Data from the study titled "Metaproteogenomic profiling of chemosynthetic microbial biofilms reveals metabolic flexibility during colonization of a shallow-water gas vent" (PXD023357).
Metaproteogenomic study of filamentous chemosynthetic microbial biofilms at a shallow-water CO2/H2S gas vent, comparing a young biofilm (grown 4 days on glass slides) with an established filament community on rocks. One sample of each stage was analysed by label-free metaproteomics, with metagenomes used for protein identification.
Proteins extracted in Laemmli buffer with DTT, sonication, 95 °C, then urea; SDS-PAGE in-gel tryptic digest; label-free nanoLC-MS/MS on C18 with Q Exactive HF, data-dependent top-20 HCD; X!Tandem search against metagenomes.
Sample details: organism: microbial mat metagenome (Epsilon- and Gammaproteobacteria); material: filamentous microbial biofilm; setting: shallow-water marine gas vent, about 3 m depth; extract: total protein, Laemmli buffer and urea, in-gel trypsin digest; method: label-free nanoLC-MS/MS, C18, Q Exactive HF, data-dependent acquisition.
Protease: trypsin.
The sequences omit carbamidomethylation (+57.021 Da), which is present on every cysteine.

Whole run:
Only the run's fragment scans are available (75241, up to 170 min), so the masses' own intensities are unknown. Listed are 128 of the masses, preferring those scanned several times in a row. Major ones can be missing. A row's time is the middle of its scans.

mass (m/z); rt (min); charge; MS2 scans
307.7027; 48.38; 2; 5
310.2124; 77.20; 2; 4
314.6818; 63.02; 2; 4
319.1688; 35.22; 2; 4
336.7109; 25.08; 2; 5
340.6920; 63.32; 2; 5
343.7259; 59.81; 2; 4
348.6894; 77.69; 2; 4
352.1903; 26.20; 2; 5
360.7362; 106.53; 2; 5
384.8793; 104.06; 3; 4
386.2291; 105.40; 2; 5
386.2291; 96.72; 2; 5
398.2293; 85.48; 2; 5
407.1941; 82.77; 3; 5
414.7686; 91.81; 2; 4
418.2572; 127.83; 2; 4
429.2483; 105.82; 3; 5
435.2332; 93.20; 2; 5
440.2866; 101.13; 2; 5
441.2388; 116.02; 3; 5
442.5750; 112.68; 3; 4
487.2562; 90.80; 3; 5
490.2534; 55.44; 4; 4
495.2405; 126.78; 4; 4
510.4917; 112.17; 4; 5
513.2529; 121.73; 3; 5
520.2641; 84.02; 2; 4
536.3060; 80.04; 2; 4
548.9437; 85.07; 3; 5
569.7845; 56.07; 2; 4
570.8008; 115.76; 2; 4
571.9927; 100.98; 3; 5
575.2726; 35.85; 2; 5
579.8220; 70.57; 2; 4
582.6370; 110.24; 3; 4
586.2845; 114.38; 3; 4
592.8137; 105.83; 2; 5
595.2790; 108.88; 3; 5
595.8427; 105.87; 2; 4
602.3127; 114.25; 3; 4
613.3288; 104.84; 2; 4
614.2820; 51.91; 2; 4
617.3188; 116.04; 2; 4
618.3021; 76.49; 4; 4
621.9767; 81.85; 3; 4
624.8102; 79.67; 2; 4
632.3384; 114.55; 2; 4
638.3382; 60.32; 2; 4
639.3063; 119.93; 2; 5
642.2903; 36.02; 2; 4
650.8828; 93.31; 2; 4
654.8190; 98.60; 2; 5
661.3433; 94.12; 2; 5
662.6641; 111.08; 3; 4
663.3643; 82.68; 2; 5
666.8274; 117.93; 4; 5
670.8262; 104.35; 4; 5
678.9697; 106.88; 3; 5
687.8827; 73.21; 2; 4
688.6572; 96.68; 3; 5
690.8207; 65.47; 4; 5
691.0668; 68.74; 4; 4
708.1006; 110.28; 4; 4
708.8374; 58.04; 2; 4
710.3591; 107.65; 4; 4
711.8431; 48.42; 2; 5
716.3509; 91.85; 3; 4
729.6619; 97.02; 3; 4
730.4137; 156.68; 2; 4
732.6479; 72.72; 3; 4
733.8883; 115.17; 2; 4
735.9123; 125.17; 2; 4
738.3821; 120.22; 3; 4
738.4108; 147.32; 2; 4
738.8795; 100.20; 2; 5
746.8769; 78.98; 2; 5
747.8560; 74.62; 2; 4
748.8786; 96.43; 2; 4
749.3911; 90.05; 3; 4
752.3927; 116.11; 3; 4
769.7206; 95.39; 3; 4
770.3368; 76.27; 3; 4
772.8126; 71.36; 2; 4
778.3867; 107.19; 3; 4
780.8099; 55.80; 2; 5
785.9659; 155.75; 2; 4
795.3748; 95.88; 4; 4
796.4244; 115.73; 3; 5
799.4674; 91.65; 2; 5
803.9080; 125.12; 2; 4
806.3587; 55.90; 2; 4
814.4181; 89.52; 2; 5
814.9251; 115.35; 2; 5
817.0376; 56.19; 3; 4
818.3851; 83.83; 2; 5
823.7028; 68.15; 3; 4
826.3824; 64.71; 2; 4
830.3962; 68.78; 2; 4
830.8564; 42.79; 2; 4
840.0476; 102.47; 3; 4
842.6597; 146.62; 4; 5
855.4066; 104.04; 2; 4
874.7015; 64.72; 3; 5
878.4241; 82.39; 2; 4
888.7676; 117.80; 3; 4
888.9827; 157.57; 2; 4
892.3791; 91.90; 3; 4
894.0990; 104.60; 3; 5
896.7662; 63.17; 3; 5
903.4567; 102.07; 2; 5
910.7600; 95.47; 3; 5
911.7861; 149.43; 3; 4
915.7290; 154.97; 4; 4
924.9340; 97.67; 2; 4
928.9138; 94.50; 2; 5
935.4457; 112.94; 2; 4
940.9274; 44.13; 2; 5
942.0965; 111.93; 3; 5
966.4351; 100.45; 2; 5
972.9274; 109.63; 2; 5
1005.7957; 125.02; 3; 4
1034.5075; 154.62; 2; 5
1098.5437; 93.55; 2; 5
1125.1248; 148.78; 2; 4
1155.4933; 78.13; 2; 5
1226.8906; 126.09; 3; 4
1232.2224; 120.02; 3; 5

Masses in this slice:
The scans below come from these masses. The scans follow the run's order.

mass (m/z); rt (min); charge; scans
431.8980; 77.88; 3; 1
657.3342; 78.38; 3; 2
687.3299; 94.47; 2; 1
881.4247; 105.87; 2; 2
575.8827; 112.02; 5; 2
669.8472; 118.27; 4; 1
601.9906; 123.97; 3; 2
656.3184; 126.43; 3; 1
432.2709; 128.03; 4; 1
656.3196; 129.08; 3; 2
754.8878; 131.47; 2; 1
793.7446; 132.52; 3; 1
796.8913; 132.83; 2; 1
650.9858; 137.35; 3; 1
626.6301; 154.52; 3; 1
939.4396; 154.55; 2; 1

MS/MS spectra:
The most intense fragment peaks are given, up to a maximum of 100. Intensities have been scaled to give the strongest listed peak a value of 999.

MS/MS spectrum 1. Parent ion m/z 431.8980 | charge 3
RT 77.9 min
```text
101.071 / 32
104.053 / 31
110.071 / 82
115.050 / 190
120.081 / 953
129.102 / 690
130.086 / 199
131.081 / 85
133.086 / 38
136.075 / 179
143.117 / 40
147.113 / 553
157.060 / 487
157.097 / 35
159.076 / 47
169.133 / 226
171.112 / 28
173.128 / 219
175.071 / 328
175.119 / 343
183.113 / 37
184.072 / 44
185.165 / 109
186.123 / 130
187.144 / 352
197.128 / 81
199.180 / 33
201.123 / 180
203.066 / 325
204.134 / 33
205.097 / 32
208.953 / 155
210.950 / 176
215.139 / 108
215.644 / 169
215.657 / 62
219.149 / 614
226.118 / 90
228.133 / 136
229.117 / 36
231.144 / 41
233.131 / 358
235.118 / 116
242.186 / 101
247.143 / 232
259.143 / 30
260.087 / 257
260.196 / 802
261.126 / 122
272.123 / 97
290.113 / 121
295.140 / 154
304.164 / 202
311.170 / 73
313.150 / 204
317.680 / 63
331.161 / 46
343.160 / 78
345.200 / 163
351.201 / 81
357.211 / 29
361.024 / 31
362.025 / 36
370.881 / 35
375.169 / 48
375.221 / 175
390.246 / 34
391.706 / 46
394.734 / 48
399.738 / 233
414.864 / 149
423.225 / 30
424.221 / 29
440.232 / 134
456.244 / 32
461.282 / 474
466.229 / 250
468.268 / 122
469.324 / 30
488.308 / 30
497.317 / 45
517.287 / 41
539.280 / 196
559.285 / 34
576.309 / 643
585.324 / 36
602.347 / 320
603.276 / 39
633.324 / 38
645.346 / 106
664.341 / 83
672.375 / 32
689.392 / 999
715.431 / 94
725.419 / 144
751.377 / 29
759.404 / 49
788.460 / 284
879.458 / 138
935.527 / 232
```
Putative peptide: SDGVFVLDASKR - 99%
Peak labels: Imm-F = 120.08; a2+ = 175.07; y1+ = 175.12; b2+ = 203.07; y4++ = 231.14; b3+ = 260.09; int. DGV = 272.12; int. GVF = 304.16; y6++ = 345.20; y3+ = 390.25; y7++ = 394.73; y4+ = 461.28; y8++ = 468.27; y5-NH3+ = 559.29; y5+ = 576.31; y6+ = 689.39; y7+ = 788.46; y8+ = 935.53

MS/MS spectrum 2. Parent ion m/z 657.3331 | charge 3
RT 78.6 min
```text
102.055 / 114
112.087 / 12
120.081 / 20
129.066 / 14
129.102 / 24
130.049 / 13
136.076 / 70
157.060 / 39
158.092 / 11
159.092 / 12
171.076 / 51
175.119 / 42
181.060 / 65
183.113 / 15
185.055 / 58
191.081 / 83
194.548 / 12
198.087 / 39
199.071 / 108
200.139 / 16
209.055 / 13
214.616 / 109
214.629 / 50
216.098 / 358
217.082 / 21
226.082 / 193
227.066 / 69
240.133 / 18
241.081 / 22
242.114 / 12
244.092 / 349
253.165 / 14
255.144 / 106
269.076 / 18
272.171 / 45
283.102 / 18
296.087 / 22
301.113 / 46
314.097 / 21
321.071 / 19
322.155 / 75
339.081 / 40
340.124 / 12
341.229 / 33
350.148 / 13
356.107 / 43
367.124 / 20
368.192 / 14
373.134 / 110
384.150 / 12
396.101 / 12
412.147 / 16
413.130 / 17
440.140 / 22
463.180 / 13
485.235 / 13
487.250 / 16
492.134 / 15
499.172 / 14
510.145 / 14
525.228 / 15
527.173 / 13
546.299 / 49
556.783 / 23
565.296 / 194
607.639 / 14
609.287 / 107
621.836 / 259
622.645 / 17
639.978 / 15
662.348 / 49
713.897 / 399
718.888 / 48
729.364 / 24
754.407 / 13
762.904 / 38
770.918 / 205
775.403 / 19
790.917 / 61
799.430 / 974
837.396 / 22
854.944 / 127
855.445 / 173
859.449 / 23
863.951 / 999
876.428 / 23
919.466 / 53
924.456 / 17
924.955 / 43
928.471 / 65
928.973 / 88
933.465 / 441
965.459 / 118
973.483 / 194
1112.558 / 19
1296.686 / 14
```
Putative peptide: NEEGNIAIRPFGGQSQPR - 99%
Peak labels: Imm-E = 102.06; Imm-R-NH3 = 112.09; Imm-F = 120.08; y1-NH3+ = 158.09; y1+ = 175.12; a2+ = 216.10; b2-H2O+ = 226.08; b2-NH3+ = 227.07; b2+ = 244.09; y2-NH3+ = 255.14; y2+ = 272.17; int. EGN-H2O = 283.10; int. EGN = 301.11; int. AIR = 341.23; b3-NH3+ = 356.11; b3+ = 373.13; b4-H2O+ = 412.15; b4-NH3+ = 413.13; b5-NH3+ = 527.17; y10-NH3++ = 556.78; y10++ = 565.30; y11++ = 621.84; y13++ = 713.90; y7+ = 729.36; y14++ = 770.92; y15-NH3++ = 790.92; y15++ = 799.43; y16-H2O++ = 854.94; y16-NH3++ = 855.45; y16++ = 863.95; y8+ = 876.43; y17-H2O++ = 919.47; y17++ = 928.47; y17++ isotope = 928.97; y9+ = 973.48; y10-NH3+ = 1112.56; y12-NH3+ = 1296.69

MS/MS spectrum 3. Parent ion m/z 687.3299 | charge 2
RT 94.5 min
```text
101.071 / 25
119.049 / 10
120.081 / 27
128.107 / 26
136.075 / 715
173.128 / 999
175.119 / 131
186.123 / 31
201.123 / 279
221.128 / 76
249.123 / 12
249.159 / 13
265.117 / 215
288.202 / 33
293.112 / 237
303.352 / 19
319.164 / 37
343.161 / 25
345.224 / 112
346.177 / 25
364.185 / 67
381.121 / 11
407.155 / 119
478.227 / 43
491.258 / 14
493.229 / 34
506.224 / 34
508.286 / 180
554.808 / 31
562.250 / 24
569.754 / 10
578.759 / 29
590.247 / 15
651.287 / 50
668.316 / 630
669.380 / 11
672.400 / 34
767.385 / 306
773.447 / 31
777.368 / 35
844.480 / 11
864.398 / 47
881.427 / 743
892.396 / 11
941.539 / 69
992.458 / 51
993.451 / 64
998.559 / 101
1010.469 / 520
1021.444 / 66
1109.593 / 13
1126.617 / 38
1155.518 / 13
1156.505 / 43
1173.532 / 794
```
Putative peptide: SIYENVCYGLR - 99%
Peak labels: Imm-Y = 136.08; a2+ = 173.13; y1+ = 175.12; b2+ = 201.12; int. YE-CO = 265.12; y2+ = 288.20; int. YE = 293.11; int. ENV = 343.16; y3+ = 345.22; b3-H2O+ = 346.18; b3+ = 364.19; int. CYG = 381.12; int. YEN = 407.16; y4-NH3+ = 491.26; b4+ = 493.23; int. YENV = 506.22; y4+ = 508.29; y9-NH3++ = 578.76; b5-NH3+ = 590.25; y5-NH3+ = 651.29; y5+ = 668.32; y6+ = 767.39; y7-NH3+ = 864.40; y7+ = 881.43; y8-H2O+ = 992.46; y8-NH3+ = 993.45; y8+ = 1010.47; y9-H2O+ = 1155.52; y9-NH3+ = 1156.51; y9+ = 1173.53

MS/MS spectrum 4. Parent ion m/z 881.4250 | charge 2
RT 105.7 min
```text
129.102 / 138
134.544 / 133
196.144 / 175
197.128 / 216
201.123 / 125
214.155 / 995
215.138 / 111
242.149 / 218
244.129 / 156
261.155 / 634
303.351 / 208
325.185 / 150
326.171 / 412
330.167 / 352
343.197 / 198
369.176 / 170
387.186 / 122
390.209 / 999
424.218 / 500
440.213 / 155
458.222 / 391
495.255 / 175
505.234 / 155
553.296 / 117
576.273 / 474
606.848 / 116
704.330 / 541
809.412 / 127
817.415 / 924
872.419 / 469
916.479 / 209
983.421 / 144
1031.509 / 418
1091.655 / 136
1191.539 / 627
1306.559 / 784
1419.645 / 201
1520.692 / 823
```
Putative peptide: QITLDCDVLQADGGTR - 99%
Peak labels: int. IT-H2O = 197.13; a2+ = 214.16; int. IT = 215.14; b2+ = 242.15; b3-H2O+ = 325.19; b3-NH3+ = 326.17; int. TLD = 330.17; b3+ = 343.20; y4+ = 390.21; y5+ = 505.23; b5-H2O+ = 553.30; y6+ = 576.27; y7+ = 704.33; y8+ = 817.42; p-H2O++ = 872.42; y9+ = 916.48; y10+ = 1031.51; y11+ = 1191.54; y12+ = 1306.56; y13+ = 1419.65; y14+ = 1520.69

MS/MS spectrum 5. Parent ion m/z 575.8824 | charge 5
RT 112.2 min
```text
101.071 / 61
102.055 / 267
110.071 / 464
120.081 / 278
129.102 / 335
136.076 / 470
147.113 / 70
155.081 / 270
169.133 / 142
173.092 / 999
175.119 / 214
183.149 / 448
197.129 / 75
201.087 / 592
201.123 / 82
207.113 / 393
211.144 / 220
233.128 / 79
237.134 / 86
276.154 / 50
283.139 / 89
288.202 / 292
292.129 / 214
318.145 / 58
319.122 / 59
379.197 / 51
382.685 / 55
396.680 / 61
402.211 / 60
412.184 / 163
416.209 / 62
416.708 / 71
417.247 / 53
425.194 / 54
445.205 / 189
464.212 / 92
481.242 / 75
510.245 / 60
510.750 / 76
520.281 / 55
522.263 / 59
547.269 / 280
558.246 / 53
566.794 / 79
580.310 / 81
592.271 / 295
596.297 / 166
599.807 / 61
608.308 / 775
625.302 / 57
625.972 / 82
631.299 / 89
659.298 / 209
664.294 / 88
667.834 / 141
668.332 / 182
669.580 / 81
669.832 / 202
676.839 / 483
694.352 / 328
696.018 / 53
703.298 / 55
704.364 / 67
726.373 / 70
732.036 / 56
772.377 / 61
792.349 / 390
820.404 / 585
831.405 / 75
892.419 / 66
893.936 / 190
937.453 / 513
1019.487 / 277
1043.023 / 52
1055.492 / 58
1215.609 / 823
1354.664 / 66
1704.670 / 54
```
Putative peptide: AEGENYKPLSFGMVHPVSTHNYELR - 99%
Peak labels: Imm-E = 102.06; Imm-H = 110.07; Imm-F = 120.08; Imm-Y = 136.08; int. PV-CO = 169.13; a2+ = 173.09; y1+ = 175.12; int. PL-CO = 183.15; int. PV = 197.13; b2+ = 201.09; int. LS = 201.12; int. PL = 211.14; int. VH = 237.13; y2+ = 288.20; int. SFG = 292.13; b7++ = 396.68; y6++ = 416.21; y3+ = 417.25; int. GMVH = 425.19; b8++ = 445.21; y8++ = 510.25; y8++ isotope = 510.75; int. PVSTH = 522.26; y14+++ = 547.27; y4+ = 580.31; y15+++ = 596.30; y10++ = 608.31; y16+++ = 625.30; y11-H2O++ = 667.83; y11-NH3++ = 668.33; y11++ = 676.84; y5+ = 694.35; y12++ = 726.37; b7+ = 792.35; y14++ = 820.40; y6+ = 831.41; y15++ = 893.94; y16++ = 937.45; y8+ = 1019.49; y10+ = 1215.61

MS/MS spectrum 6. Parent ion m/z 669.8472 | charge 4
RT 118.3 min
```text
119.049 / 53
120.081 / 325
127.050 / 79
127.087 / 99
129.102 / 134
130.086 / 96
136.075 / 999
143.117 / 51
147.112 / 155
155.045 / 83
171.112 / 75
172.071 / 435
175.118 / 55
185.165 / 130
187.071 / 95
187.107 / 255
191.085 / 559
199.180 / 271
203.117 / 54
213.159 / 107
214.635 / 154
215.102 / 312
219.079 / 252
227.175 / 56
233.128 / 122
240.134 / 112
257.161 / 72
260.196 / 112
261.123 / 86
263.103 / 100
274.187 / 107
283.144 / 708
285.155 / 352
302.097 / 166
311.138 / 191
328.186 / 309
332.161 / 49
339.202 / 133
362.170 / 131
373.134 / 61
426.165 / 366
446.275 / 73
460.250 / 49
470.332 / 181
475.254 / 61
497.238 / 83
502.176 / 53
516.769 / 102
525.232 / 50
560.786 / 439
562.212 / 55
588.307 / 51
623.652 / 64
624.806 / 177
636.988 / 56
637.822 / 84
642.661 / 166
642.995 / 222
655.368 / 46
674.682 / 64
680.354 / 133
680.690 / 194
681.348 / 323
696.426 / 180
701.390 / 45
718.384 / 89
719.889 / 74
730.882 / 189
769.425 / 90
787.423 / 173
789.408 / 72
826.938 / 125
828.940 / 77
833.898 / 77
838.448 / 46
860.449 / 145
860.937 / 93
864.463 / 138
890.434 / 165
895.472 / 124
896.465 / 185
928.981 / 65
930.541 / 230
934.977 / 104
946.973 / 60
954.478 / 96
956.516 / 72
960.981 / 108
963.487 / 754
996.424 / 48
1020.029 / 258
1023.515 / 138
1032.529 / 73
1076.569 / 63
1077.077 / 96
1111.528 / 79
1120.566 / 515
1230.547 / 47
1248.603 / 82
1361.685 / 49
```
Putative peptide: YFDVLIGSEDVENHKPHPEPIIK - 99%
Peak labels: Imm-F = 120.08; y1-H2O+ = 129.10; y1-NH3+ = 130.09; Imm-Y = 136.08; y1+ = 147.11; y2+ = 260.20; a2+ = 283.14; b2+ = 311.14; int. DVL = 328.19; int. FDV = 362.17; b3+ = 426.17; y4+ = 470.33; int. FDVL = 475.25; a4+ = 497.24; b4+ = 525.23; y16+++ = 623.65; y17+++ = 642.66; y17+++ isotope = 643.00; y11++ = 655.37; y18+++ = 680.35; y18+++ isotope = 680.69; y6+ = 696.43; y12++ = 719.89; y13++ = 769.43; y21+++ = 789.41; y14++ = 826.94; y8+ = 930.54; y16++ = 934.98; y17-H2O++ = 954.48; y17++ = 963.49; y18++ = 1020.03; y19++ = 1076.57; y19++ isotope = 1077.08

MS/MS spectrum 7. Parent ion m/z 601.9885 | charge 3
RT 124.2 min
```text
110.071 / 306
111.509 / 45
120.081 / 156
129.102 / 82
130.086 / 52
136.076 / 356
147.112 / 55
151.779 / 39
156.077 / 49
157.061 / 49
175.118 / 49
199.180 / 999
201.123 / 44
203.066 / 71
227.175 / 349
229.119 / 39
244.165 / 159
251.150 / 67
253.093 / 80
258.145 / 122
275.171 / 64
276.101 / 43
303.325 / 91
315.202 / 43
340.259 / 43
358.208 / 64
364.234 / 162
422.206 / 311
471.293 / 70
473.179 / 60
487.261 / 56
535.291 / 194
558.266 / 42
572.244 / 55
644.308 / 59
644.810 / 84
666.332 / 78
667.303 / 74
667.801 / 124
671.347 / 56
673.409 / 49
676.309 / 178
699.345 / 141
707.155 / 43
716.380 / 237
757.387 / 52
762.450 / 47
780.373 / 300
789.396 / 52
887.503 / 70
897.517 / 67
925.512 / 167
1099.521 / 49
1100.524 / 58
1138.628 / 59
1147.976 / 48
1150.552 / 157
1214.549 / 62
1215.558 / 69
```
Putative peptide: IILIHN(+0.98)GYVNMIM(+15.99)QK - 98%
Peak labels: Imm-H = 110.07; y1-H2O+ = 129.10; y1-NH3+ = 130.09; Imm-Y = 136.08; y1+ = 147.11; a2+ = 199.18; b2+ = 227.18; int. IH = 251.15; int. HN(+0.98) = 253.09; y2-NH3+ = 258.15; y2+ = 275.17; int. M(+15.99)Q = 276.10; b3+ = 340.26; y3-CH4SO+ = 358.21; int. LIH = 364.23; y3+ = 422.21; y4-CH4SO+ = 471.29; int. HN(+0.98)GY = 473.18; y4+ = 535.29; y11-CH4SO++ = 644.31; y11-CH4SO++ isotope = 644.81; y5+ = 666.33; y11-NH3++ = 667.80; y11++ = 676.31; y6-CH4SO+ = 716.38; b7+ = 762.45; y6+ = 780.37; y13++ = 789.40; a8+ = 897.52; b8+ = 925.51; y9+ = 1099.52; y9+ isotope = 1100.52; b10+ = 1138.63; y10-CH4SO+ = 1150.55; y10+ = 1214.55; y10+ isotope = 1215.56

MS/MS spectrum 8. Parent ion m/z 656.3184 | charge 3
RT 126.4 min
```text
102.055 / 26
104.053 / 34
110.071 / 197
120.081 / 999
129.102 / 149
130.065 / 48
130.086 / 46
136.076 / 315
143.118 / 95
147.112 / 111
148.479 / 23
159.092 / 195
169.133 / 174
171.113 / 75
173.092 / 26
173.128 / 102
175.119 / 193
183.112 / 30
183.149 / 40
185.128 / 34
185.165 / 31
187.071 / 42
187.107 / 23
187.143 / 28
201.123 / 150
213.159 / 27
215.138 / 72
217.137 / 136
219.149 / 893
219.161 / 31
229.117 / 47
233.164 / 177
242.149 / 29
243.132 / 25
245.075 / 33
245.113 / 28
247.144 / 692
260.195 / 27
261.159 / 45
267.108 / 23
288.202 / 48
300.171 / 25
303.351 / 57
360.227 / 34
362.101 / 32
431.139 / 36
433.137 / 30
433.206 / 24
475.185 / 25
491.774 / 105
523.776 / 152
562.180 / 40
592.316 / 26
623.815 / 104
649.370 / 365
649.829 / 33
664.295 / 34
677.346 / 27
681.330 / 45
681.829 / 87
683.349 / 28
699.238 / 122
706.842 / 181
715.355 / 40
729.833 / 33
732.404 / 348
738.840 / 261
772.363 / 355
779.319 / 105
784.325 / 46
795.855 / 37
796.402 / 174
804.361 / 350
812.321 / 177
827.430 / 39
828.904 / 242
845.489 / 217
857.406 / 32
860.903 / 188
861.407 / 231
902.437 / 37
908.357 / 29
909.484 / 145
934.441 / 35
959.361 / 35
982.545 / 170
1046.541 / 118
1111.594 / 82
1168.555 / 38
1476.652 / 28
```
Putative peptide: VFIMDDAEHLM(+15.99)PTYLR - 99%
Peak labels: Imm-E = 102.06; Imm-M = 104.05; Imm-H = 110.07; Imm-F = 120.08; Imm-Y = 136.08; y1+ = 175.12; int. DA = 187.07; a2+ = 219.15; int. FI-CO = 233.16; b2+ = 247.14; int. FI = 261.16; int. EH = 267.11; y2+ = 288.20; b3+ = 360.23; int. MDD = 362.10; int. DDAE = 431.14; int. MDDA = 433.14; int. IMDD = 475.19; y8-CH4SO++ = 491.77; y8++ = 523.78; y10++ = 623.82; y5+ = 649.37; y11++ = 681.33; y12-CH4SO++ = 706.84; y12-H2O++ = 729.83; y6-CH4SO+ = 732.40; y12++ = 738.84; y13-CH4SO++ = 772.36; y13-NH3++ = 795.86; y6+ = 796.40; y13++ = 804.36; y14-CH4SO++ = 828.90; y7-CH4SO+ = 845.49; y14++ = 860.90; y14++ isotope = 861.41; y15-CH4SO++ = 902.44; y7+ = 909.48; y15++ = 934.44; y8-CH4SO+ = 982.55; y8+ = 1046.54; y9-CH4SO+ = 1111.59

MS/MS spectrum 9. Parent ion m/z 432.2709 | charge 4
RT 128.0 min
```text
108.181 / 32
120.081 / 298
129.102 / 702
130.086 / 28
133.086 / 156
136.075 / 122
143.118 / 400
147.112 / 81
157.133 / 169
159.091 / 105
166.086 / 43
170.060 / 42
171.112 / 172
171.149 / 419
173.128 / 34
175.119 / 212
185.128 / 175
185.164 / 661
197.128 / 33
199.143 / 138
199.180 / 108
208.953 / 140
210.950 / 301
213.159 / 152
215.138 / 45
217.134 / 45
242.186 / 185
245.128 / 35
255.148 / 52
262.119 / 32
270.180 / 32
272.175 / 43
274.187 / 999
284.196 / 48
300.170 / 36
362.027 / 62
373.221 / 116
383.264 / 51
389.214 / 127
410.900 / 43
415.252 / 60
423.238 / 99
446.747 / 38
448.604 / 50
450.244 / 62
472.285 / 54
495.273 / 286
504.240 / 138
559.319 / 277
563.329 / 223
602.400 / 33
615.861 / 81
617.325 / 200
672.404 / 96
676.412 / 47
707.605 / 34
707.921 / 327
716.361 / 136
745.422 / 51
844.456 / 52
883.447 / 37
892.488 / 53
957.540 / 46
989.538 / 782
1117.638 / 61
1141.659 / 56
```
Putative peptide: LVVAIIKPFKLDDVR - 99%
Peak labels: Imm-F = 120.08; int. VA-CO = 143.12; int. AI-CO = 157.13; int. VA = 171.11; int. VV-CO = 171.15; y1+ = 175.12; int. AI = 185.13; a2+ = 185.16; int. VV = 199.14; b2+ = 213.16; int. PF-CO = 217.13; int. IK = 242.19; int. PF = 245.13; int. VVA = 270.18; y2+ = 274.19; int. VAI = 284.20; int. KPF = 373.22; b4+ = 383.26; y3+ = 389.21; y7++ = 446.75; y11+++ = 448.60; y12+++ = 472.29; y8++ = 495.27; y4+ = 504.24; y9++ = 559.32; y10++ = 615.86; y5+ = 617.33; y11++ = 672.40; y12++ = 707.92; int. PFKLDD = 716.36; y6+ = 745.42; y7+ = 892.49; y8+ = 989.54; y9+ = 1117.64

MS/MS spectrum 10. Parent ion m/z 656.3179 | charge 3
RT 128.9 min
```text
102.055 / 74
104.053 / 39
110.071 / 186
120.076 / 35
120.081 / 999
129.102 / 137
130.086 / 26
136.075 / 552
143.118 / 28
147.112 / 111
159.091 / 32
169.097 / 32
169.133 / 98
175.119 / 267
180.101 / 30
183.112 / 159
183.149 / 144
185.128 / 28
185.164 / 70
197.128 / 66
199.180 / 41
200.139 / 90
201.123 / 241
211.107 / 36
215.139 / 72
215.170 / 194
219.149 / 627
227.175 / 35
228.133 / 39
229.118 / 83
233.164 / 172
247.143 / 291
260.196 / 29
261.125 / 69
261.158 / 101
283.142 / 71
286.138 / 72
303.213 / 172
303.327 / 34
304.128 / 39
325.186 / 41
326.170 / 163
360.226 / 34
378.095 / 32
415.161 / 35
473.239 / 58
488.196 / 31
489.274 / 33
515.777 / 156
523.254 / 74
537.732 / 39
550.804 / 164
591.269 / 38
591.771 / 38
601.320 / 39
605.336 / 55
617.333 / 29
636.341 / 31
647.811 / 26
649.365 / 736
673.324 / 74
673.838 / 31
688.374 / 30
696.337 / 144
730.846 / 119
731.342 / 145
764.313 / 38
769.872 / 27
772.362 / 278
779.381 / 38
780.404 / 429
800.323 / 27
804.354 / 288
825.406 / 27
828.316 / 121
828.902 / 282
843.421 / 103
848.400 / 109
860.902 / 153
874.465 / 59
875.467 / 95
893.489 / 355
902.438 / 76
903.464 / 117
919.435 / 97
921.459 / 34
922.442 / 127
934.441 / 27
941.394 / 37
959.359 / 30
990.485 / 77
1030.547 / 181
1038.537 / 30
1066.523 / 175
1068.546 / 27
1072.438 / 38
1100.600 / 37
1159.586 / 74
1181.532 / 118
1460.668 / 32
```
Same precursor as scan 8, but 2 min later. A modification may sit on another residue here, which would move the fragments between the two sites. Recurring here: scan 8's b2+, b3+, y1+, y5+, y13++, y14++ and y15++.
Putative peptide: VFIM(+15.99)DDAEHLMPTYLR - 99%
Peak labels: Imm-E = 102.06; Imm-M = 104.05; Imm-H = 110.07; Imm-F = 120.08; Imm-Y = 136.08; y1+ = 175.12; a2+ = 219.15; int. FI-CO = 233.16; b2+ = 247.14; int. IM(+15.99) = 261.13; int. FI = 261.16; y5++ = 325.19; b3+ = 360.23; int. M(+15.99)DD = 378.10; y8++ = 515.78; b9++ = 537.73; y5+ = 649.37; y11++ = 673.32; y12++ = 730.85; y12++ isotope = 731.34; y13-CH4SO++ = 772.36; y6+ = 780.40; y13++ = 804.35; y14-CH4SO++ = 828.90; y14++ = 860.90; y7+ = 893.49; y15-CH4SO++ = 902.44; y15++ = 934.44; y8+ = 1030.55; y9+ = 1159.59; y12+ = 1460.67

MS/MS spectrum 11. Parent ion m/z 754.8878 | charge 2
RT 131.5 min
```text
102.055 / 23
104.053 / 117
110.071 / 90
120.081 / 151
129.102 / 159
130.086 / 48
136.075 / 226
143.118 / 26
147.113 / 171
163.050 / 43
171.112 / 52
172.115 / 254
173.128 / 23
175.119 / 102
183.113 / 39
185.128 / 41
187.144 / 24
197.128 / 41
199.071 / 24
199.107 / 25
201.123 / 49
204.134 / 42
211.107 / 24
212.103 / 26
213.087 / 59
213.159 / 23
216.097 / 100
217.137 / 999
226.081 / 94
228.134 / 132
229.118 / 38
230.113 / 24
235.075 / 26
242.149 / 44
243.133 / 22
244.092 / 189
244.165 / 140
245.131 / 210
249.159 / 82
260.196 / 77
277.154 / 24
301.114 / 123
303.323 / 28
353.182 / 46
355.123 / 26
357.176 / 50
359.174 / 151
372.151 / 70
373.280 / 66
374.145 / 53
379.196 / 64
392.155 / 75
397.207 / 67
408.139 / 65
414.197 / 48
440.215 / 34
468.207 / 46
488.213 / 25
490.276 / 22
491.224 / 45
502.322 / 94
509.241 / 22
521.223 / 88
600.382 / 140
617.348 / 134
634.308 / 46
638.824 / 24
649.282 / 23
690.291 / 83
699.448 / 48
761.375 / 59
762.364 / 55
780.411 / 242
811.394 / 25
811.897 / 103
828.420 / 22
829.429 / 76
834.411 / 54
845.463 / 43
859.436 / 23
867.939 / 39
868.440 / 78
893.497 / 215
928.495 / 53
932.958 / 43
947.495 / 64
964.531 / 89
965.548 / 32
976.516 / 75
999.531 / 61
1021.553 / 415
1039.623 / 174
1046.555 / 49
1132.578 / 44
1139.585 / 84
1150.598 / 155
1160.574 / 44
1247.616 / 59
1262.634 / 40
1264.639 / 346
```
Putative peptide: unassigned

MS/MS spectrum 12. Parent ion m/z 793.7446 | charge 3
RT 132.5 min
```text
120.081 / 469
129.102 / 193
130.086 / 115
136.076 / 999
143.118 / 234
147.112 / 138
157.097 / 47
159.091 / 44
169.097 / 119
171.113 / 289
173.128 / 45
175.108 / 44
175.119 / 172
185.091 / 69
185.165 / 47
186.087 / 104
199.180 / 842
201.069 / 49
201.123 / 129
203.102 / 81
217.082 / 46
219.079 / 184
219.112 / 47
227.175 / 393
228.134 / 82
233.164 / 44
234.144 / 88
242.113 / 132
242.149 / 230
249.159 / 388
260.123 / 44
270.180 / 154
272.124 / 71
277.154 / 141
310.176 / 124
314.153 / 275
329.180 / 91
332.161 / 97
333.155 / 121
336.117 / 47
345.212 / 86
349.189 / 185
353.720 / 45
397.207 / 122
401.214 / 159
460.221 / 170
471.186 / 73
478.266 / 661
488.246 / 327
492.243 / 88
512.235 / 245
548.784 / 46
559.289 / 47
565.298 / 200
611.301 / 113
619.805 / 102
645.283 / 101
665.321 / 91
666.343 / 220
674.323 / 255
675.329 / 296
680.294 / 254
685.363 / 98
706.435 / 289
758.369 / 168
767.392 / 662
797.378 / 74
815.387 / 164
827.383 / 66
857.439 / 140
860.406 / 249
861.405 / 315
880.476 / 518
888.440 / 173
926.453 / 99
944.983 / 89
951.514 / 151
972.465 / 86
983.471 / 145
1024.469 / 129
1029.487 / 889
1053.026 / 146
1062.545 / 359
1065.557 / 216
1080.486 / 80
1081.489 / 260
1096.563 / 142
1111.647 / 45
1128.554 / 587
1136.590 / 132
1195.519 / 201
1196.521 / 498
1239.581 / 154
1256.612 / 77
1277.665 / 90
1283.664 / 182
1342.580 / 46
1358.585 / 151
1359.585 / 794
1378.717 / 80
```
Putative peptide: GIVN(+0.98)GATSNPAIFANAITTSPAYK - 75% or GIVNGATSN(+0.98)PAIFANAITTSPAYK - 20%
The site of the modification is ambiguous.
Peak labels for the leading candidate: Imm-F = 120.08; y1-H2O+ = 129.10; y1-NH3+ = 130.09; Imm-Y = 136.08; a2+ = 143.12; y1+ = 147.11; b2+ = 171.11; int. ATS-H2O = 242.11; int. ATS = 260.12; b3+ = 270.18; int. VN(+0.98)G = 272.12; y2+ = 310.18; int. PAY = 332.16; int. FAN = 333.16; y4+ = 478.27; y5+ = 565.30; y6+ = 666.34; y7+ = 767.39; b9-H2O+ = 797.38; b9+ = 815.39; y8+ = 880.48; y9+ = 951.51; b11+ = 983.47; y10+ = 1065.56; b12+ = 1096.56; y11+ = 1136.59; y12+ = 1283.66

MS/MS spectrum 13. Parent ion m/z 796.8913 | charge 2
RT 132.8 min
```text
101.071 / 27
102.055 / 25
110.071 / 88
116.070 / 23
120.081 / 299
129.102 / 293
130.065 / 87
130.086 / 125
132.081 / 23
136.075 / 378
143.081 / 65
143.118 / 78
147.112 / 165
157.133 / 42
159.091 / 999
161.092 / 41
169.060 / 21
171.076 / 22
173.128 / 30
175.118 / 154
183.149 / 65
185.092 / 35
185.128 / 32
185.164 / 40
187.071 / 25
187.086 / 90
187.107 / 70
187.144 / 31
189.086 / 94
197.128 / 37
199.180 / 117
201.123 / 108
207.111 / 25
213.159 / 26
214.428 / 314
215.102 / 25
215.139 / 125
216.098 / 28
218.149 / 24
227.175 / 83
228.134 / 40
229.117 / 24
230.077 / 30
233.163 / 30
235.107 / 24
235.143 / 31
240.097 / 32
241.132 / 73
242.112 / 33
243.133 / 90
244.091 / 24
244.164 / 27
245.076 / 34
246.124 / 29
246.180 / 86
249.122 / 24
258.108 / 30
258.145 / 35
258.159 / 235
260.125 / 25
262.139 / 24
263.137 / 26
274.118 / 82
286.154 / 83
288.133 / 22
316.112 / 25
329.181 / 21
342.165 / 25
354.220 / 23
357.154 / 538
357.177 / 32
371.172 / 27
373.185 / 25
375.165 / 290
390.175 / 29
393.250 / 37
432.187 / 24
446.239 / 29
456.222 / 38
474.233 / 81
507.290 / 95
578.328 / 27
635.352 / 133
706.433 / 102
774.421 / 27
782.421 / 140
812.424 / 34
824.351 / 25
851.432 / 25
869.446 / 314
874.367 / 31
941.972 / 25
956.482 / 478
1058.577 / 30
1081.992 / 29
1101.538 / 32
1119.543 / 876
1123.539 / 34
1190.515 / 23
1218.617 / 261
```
Putative peptide: TSWVYSSFGANFVK - 99%
Peak labels: Imm-F = 120.08; y1-H2O+ = 129.10; y1-NH3+ = 130.09; Imm-Y = 136.08; y1+ = 147.11; Imm-W = 159.09; a2+ = 161.09; b2-H2O+ = 171.08; b2+ = 189.09; int. SF-CO = 207.11; int. SF = 235.11; int. VY-CO = 235.14; int. SW-CO = 246.12; y2+ = 246.18; int. WV-CO = 258.16; int. VY = 263.14; int. SW = 274.12; int. WV = 286.15; b3-H2O+ = 357.15; int. SWV = 373.19; b3+ = 375.17; int. FGAN = 390.18; y3+ = 393.25; a4+ = 446.24; b4-H2O+ = 456.22; b4+ = 474.23; y4+ = 507.29; y5+ = 578.33; y6+ = 635.35; y7+ = 782.42; y8-H2O+ = 851.43; y8+ = 869.45; y9+ = 956.48; y10-H2O+ = 1101.54; y10+ = 1119.54; y11+ = 1218.62

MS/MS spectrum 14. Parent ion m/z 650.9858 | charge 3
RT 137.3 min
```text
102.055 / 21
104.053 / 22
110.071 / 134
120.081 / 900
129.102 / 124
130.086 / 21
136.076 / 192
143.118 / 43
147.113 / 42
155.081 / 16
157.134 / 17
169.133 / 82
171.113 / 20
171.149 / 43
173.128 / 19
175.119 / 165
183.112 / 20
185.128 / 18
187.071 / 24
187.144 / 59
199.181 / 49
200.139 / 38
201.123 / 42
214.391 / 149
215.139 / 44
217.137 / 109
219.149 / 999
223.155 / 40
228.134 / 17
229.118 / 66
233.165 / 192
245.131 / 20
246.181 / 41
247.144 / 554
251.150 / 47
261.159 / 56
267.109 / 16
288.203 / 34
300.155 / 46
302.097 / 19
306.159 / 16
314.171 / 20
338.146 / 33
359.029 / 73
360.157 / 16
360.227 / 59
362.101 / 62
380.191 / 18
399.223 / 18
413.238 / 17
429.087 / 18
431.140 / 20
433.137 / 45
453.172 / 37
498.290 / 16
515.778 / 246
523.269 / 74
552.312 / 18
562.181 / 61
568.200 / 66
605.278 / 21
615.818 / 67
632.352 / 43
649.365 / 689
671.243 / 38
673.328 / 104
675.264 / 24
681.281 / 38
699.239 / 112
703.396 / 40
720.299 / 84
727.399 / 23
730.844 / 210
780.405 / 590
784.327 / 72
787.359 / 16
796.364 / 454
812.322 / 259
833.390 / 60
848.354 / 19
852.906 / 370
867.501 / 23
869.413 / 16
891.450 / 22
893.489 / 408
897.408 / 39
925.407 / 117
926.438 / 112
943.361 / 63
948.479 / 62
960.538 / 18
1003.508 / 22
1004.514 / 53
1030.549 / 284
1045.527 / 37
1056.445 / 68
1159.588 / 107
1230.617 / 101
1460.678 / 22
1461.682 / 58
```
Compared with scan 10, the neutral mass is about 16.00 Da lighter. Recurring here: scan 10's y6+, y7+, y8+, y8++, y9+, y11++, y12+ and y12++. Moved by the same mass, divided by the ion's charge: scan 10's y13++ to 796.36, y14++ to 852.91, y15++ to 926.44.
Putative peptide: VFIMDDAEHLMPTYLR - 99%
Peak labels: Imm-E = 102.06; Imm-M = 104.05; Imm-H = 110.07; Imm-F = 120.08; Imm-Y = 136.08; y1+ = 175.12; int. DA = 187.07; int. IM-CO = 217.14; a2+ = 219.15; int. HL-CO = 223.16; int. FI-CO = 233.17; int. IM = 245.13; b2+ = 247.14; int. HL = 251.15; int. FI = 261.16; int. EH = 267.11; y2+ = 288.20; int. DDA = 302.10; int. AEH = 338.15; int. IMD = 360.16; b3+ = 360.23; int. MDD = 362.10; int. EHL = 380.19; int. DDAE = 431.14; int. MDDA = 433.14; int. DAEH = 453.17; y8++ = 515.78; y4+ = 552.31; y10++ = 615.82; y5+ = 649.37; y11++ = 673.33; y12++ = 730.84; y6+ = 780.41; y13-H2O++ = 787.36; y13++ = 796.36; y14++ = 852.91; y7+ = 893.49; y15++ = 926.44; y8+ = 1030.55; y9+ = 1159.59; y10+ = 1230.62; y12+ = 1460.68

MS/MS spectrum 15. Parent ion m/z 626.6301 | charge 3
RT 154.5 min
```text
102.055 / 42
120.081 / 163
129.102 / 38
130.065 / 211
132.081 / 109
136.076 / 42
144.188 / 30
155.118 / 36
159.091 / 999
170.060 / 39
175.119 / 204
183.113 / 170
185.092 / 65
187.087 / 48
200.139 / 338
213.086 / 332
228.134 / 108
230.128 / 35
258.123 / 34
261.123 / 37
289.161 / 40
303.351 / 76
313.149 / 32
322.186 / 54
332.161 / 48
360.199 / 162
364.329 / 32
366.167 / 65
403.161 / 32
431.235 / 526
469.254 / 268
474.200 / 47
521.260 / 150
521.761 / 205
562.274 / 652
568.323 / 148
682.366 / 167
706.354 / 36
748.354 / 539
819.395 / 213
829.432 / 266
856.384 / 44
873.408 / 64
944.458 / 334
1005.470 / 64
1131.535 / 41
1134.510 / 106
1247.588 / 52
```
Putative peptide: NLGSCVIEWAWMAANR - 99%
Peak labels: Imm-E = 102.06; Imm-W = 159.09; y1+ = 175.12; a2+ = 200.14; b2+ = 228.13; int. WA-CO = 230.13; int. WA = 258.12; y2+ = 289.16; y3+ = 360.20; y6-NH3++ = 366.17; y4+ = 431.24; y5+ = 562.27; y6+ = 748.35; y7+ = 819.40; b8-NH3+ = 856.38; b8+ = 873.41; y8+ = 1005.47; y9+ = 1134.51; y10+ = 1247.59

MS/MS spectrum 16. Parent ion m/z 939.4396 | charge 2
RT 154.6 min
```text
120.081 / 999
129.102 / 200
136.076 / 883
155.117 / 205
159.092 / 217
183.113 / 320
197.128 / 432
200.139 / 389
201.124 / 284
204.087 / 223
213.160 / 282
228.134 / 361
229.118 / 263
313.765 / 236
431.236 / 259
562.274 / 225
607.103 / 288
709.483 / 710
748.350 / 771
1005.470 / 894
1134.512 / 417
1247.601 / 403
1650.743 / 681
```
The same neutral mass as scan 15, at another charge and at about the same time. Recurring here: that scan's b2+, y4+, y5+, y6+, y8+, y9+ and y10+.
Putative peptide: NLGSCVIEWAWMAANR - 90%
Peak labels: Imm-W = 159.09; a2+ = 200.14; int. VI = 213.16; b2+ = 228.13; y4+ = 431.24; y5+ = 562.27; y6+ = 748.35; y8+ = 1005.47; y9+ = 1134.51; y10+ = 1247.60; y14+ = 1650.74

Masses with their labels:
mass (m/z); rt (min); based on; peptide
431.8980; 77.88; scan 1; SDGVFVLDASKR
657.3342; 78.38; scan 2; NEEGNIAIRPFGGQSQPR
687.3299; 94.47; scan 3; SIYENVCYGLR
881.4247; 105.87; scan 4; QITLDCDVLQADGGTR
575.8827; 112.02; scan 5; AEGENYKPLSFGMVHPVSTHNYELR
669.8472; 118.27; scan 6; YFDVLIGSEDVENHKPHPEPIIK
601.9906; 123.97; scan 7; IILIHN(+0.98)GYVNMIM(+15.99)QK
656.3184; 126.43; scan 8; VFIMDDAEHLM(+15.99)PTYLR
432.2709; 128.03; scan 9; LVVAIIKPFKLDDVR
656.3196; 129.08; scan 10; VFIM(+15.99)DDAEHLMPTYLR
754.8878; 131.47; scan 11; no label
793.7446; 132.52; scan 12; GIVN(+0.98)GATSNPAIFANAITTSPAYK (site uncertain)
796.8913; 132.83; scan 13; TSWVYSSFGANFVK
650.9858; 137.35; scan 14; VFIMDDAEHLMPTYLR
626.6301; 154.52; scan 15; NLGSCVIEWAWMAANR
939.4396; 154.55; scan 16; NLGSCVIEWAWMAANR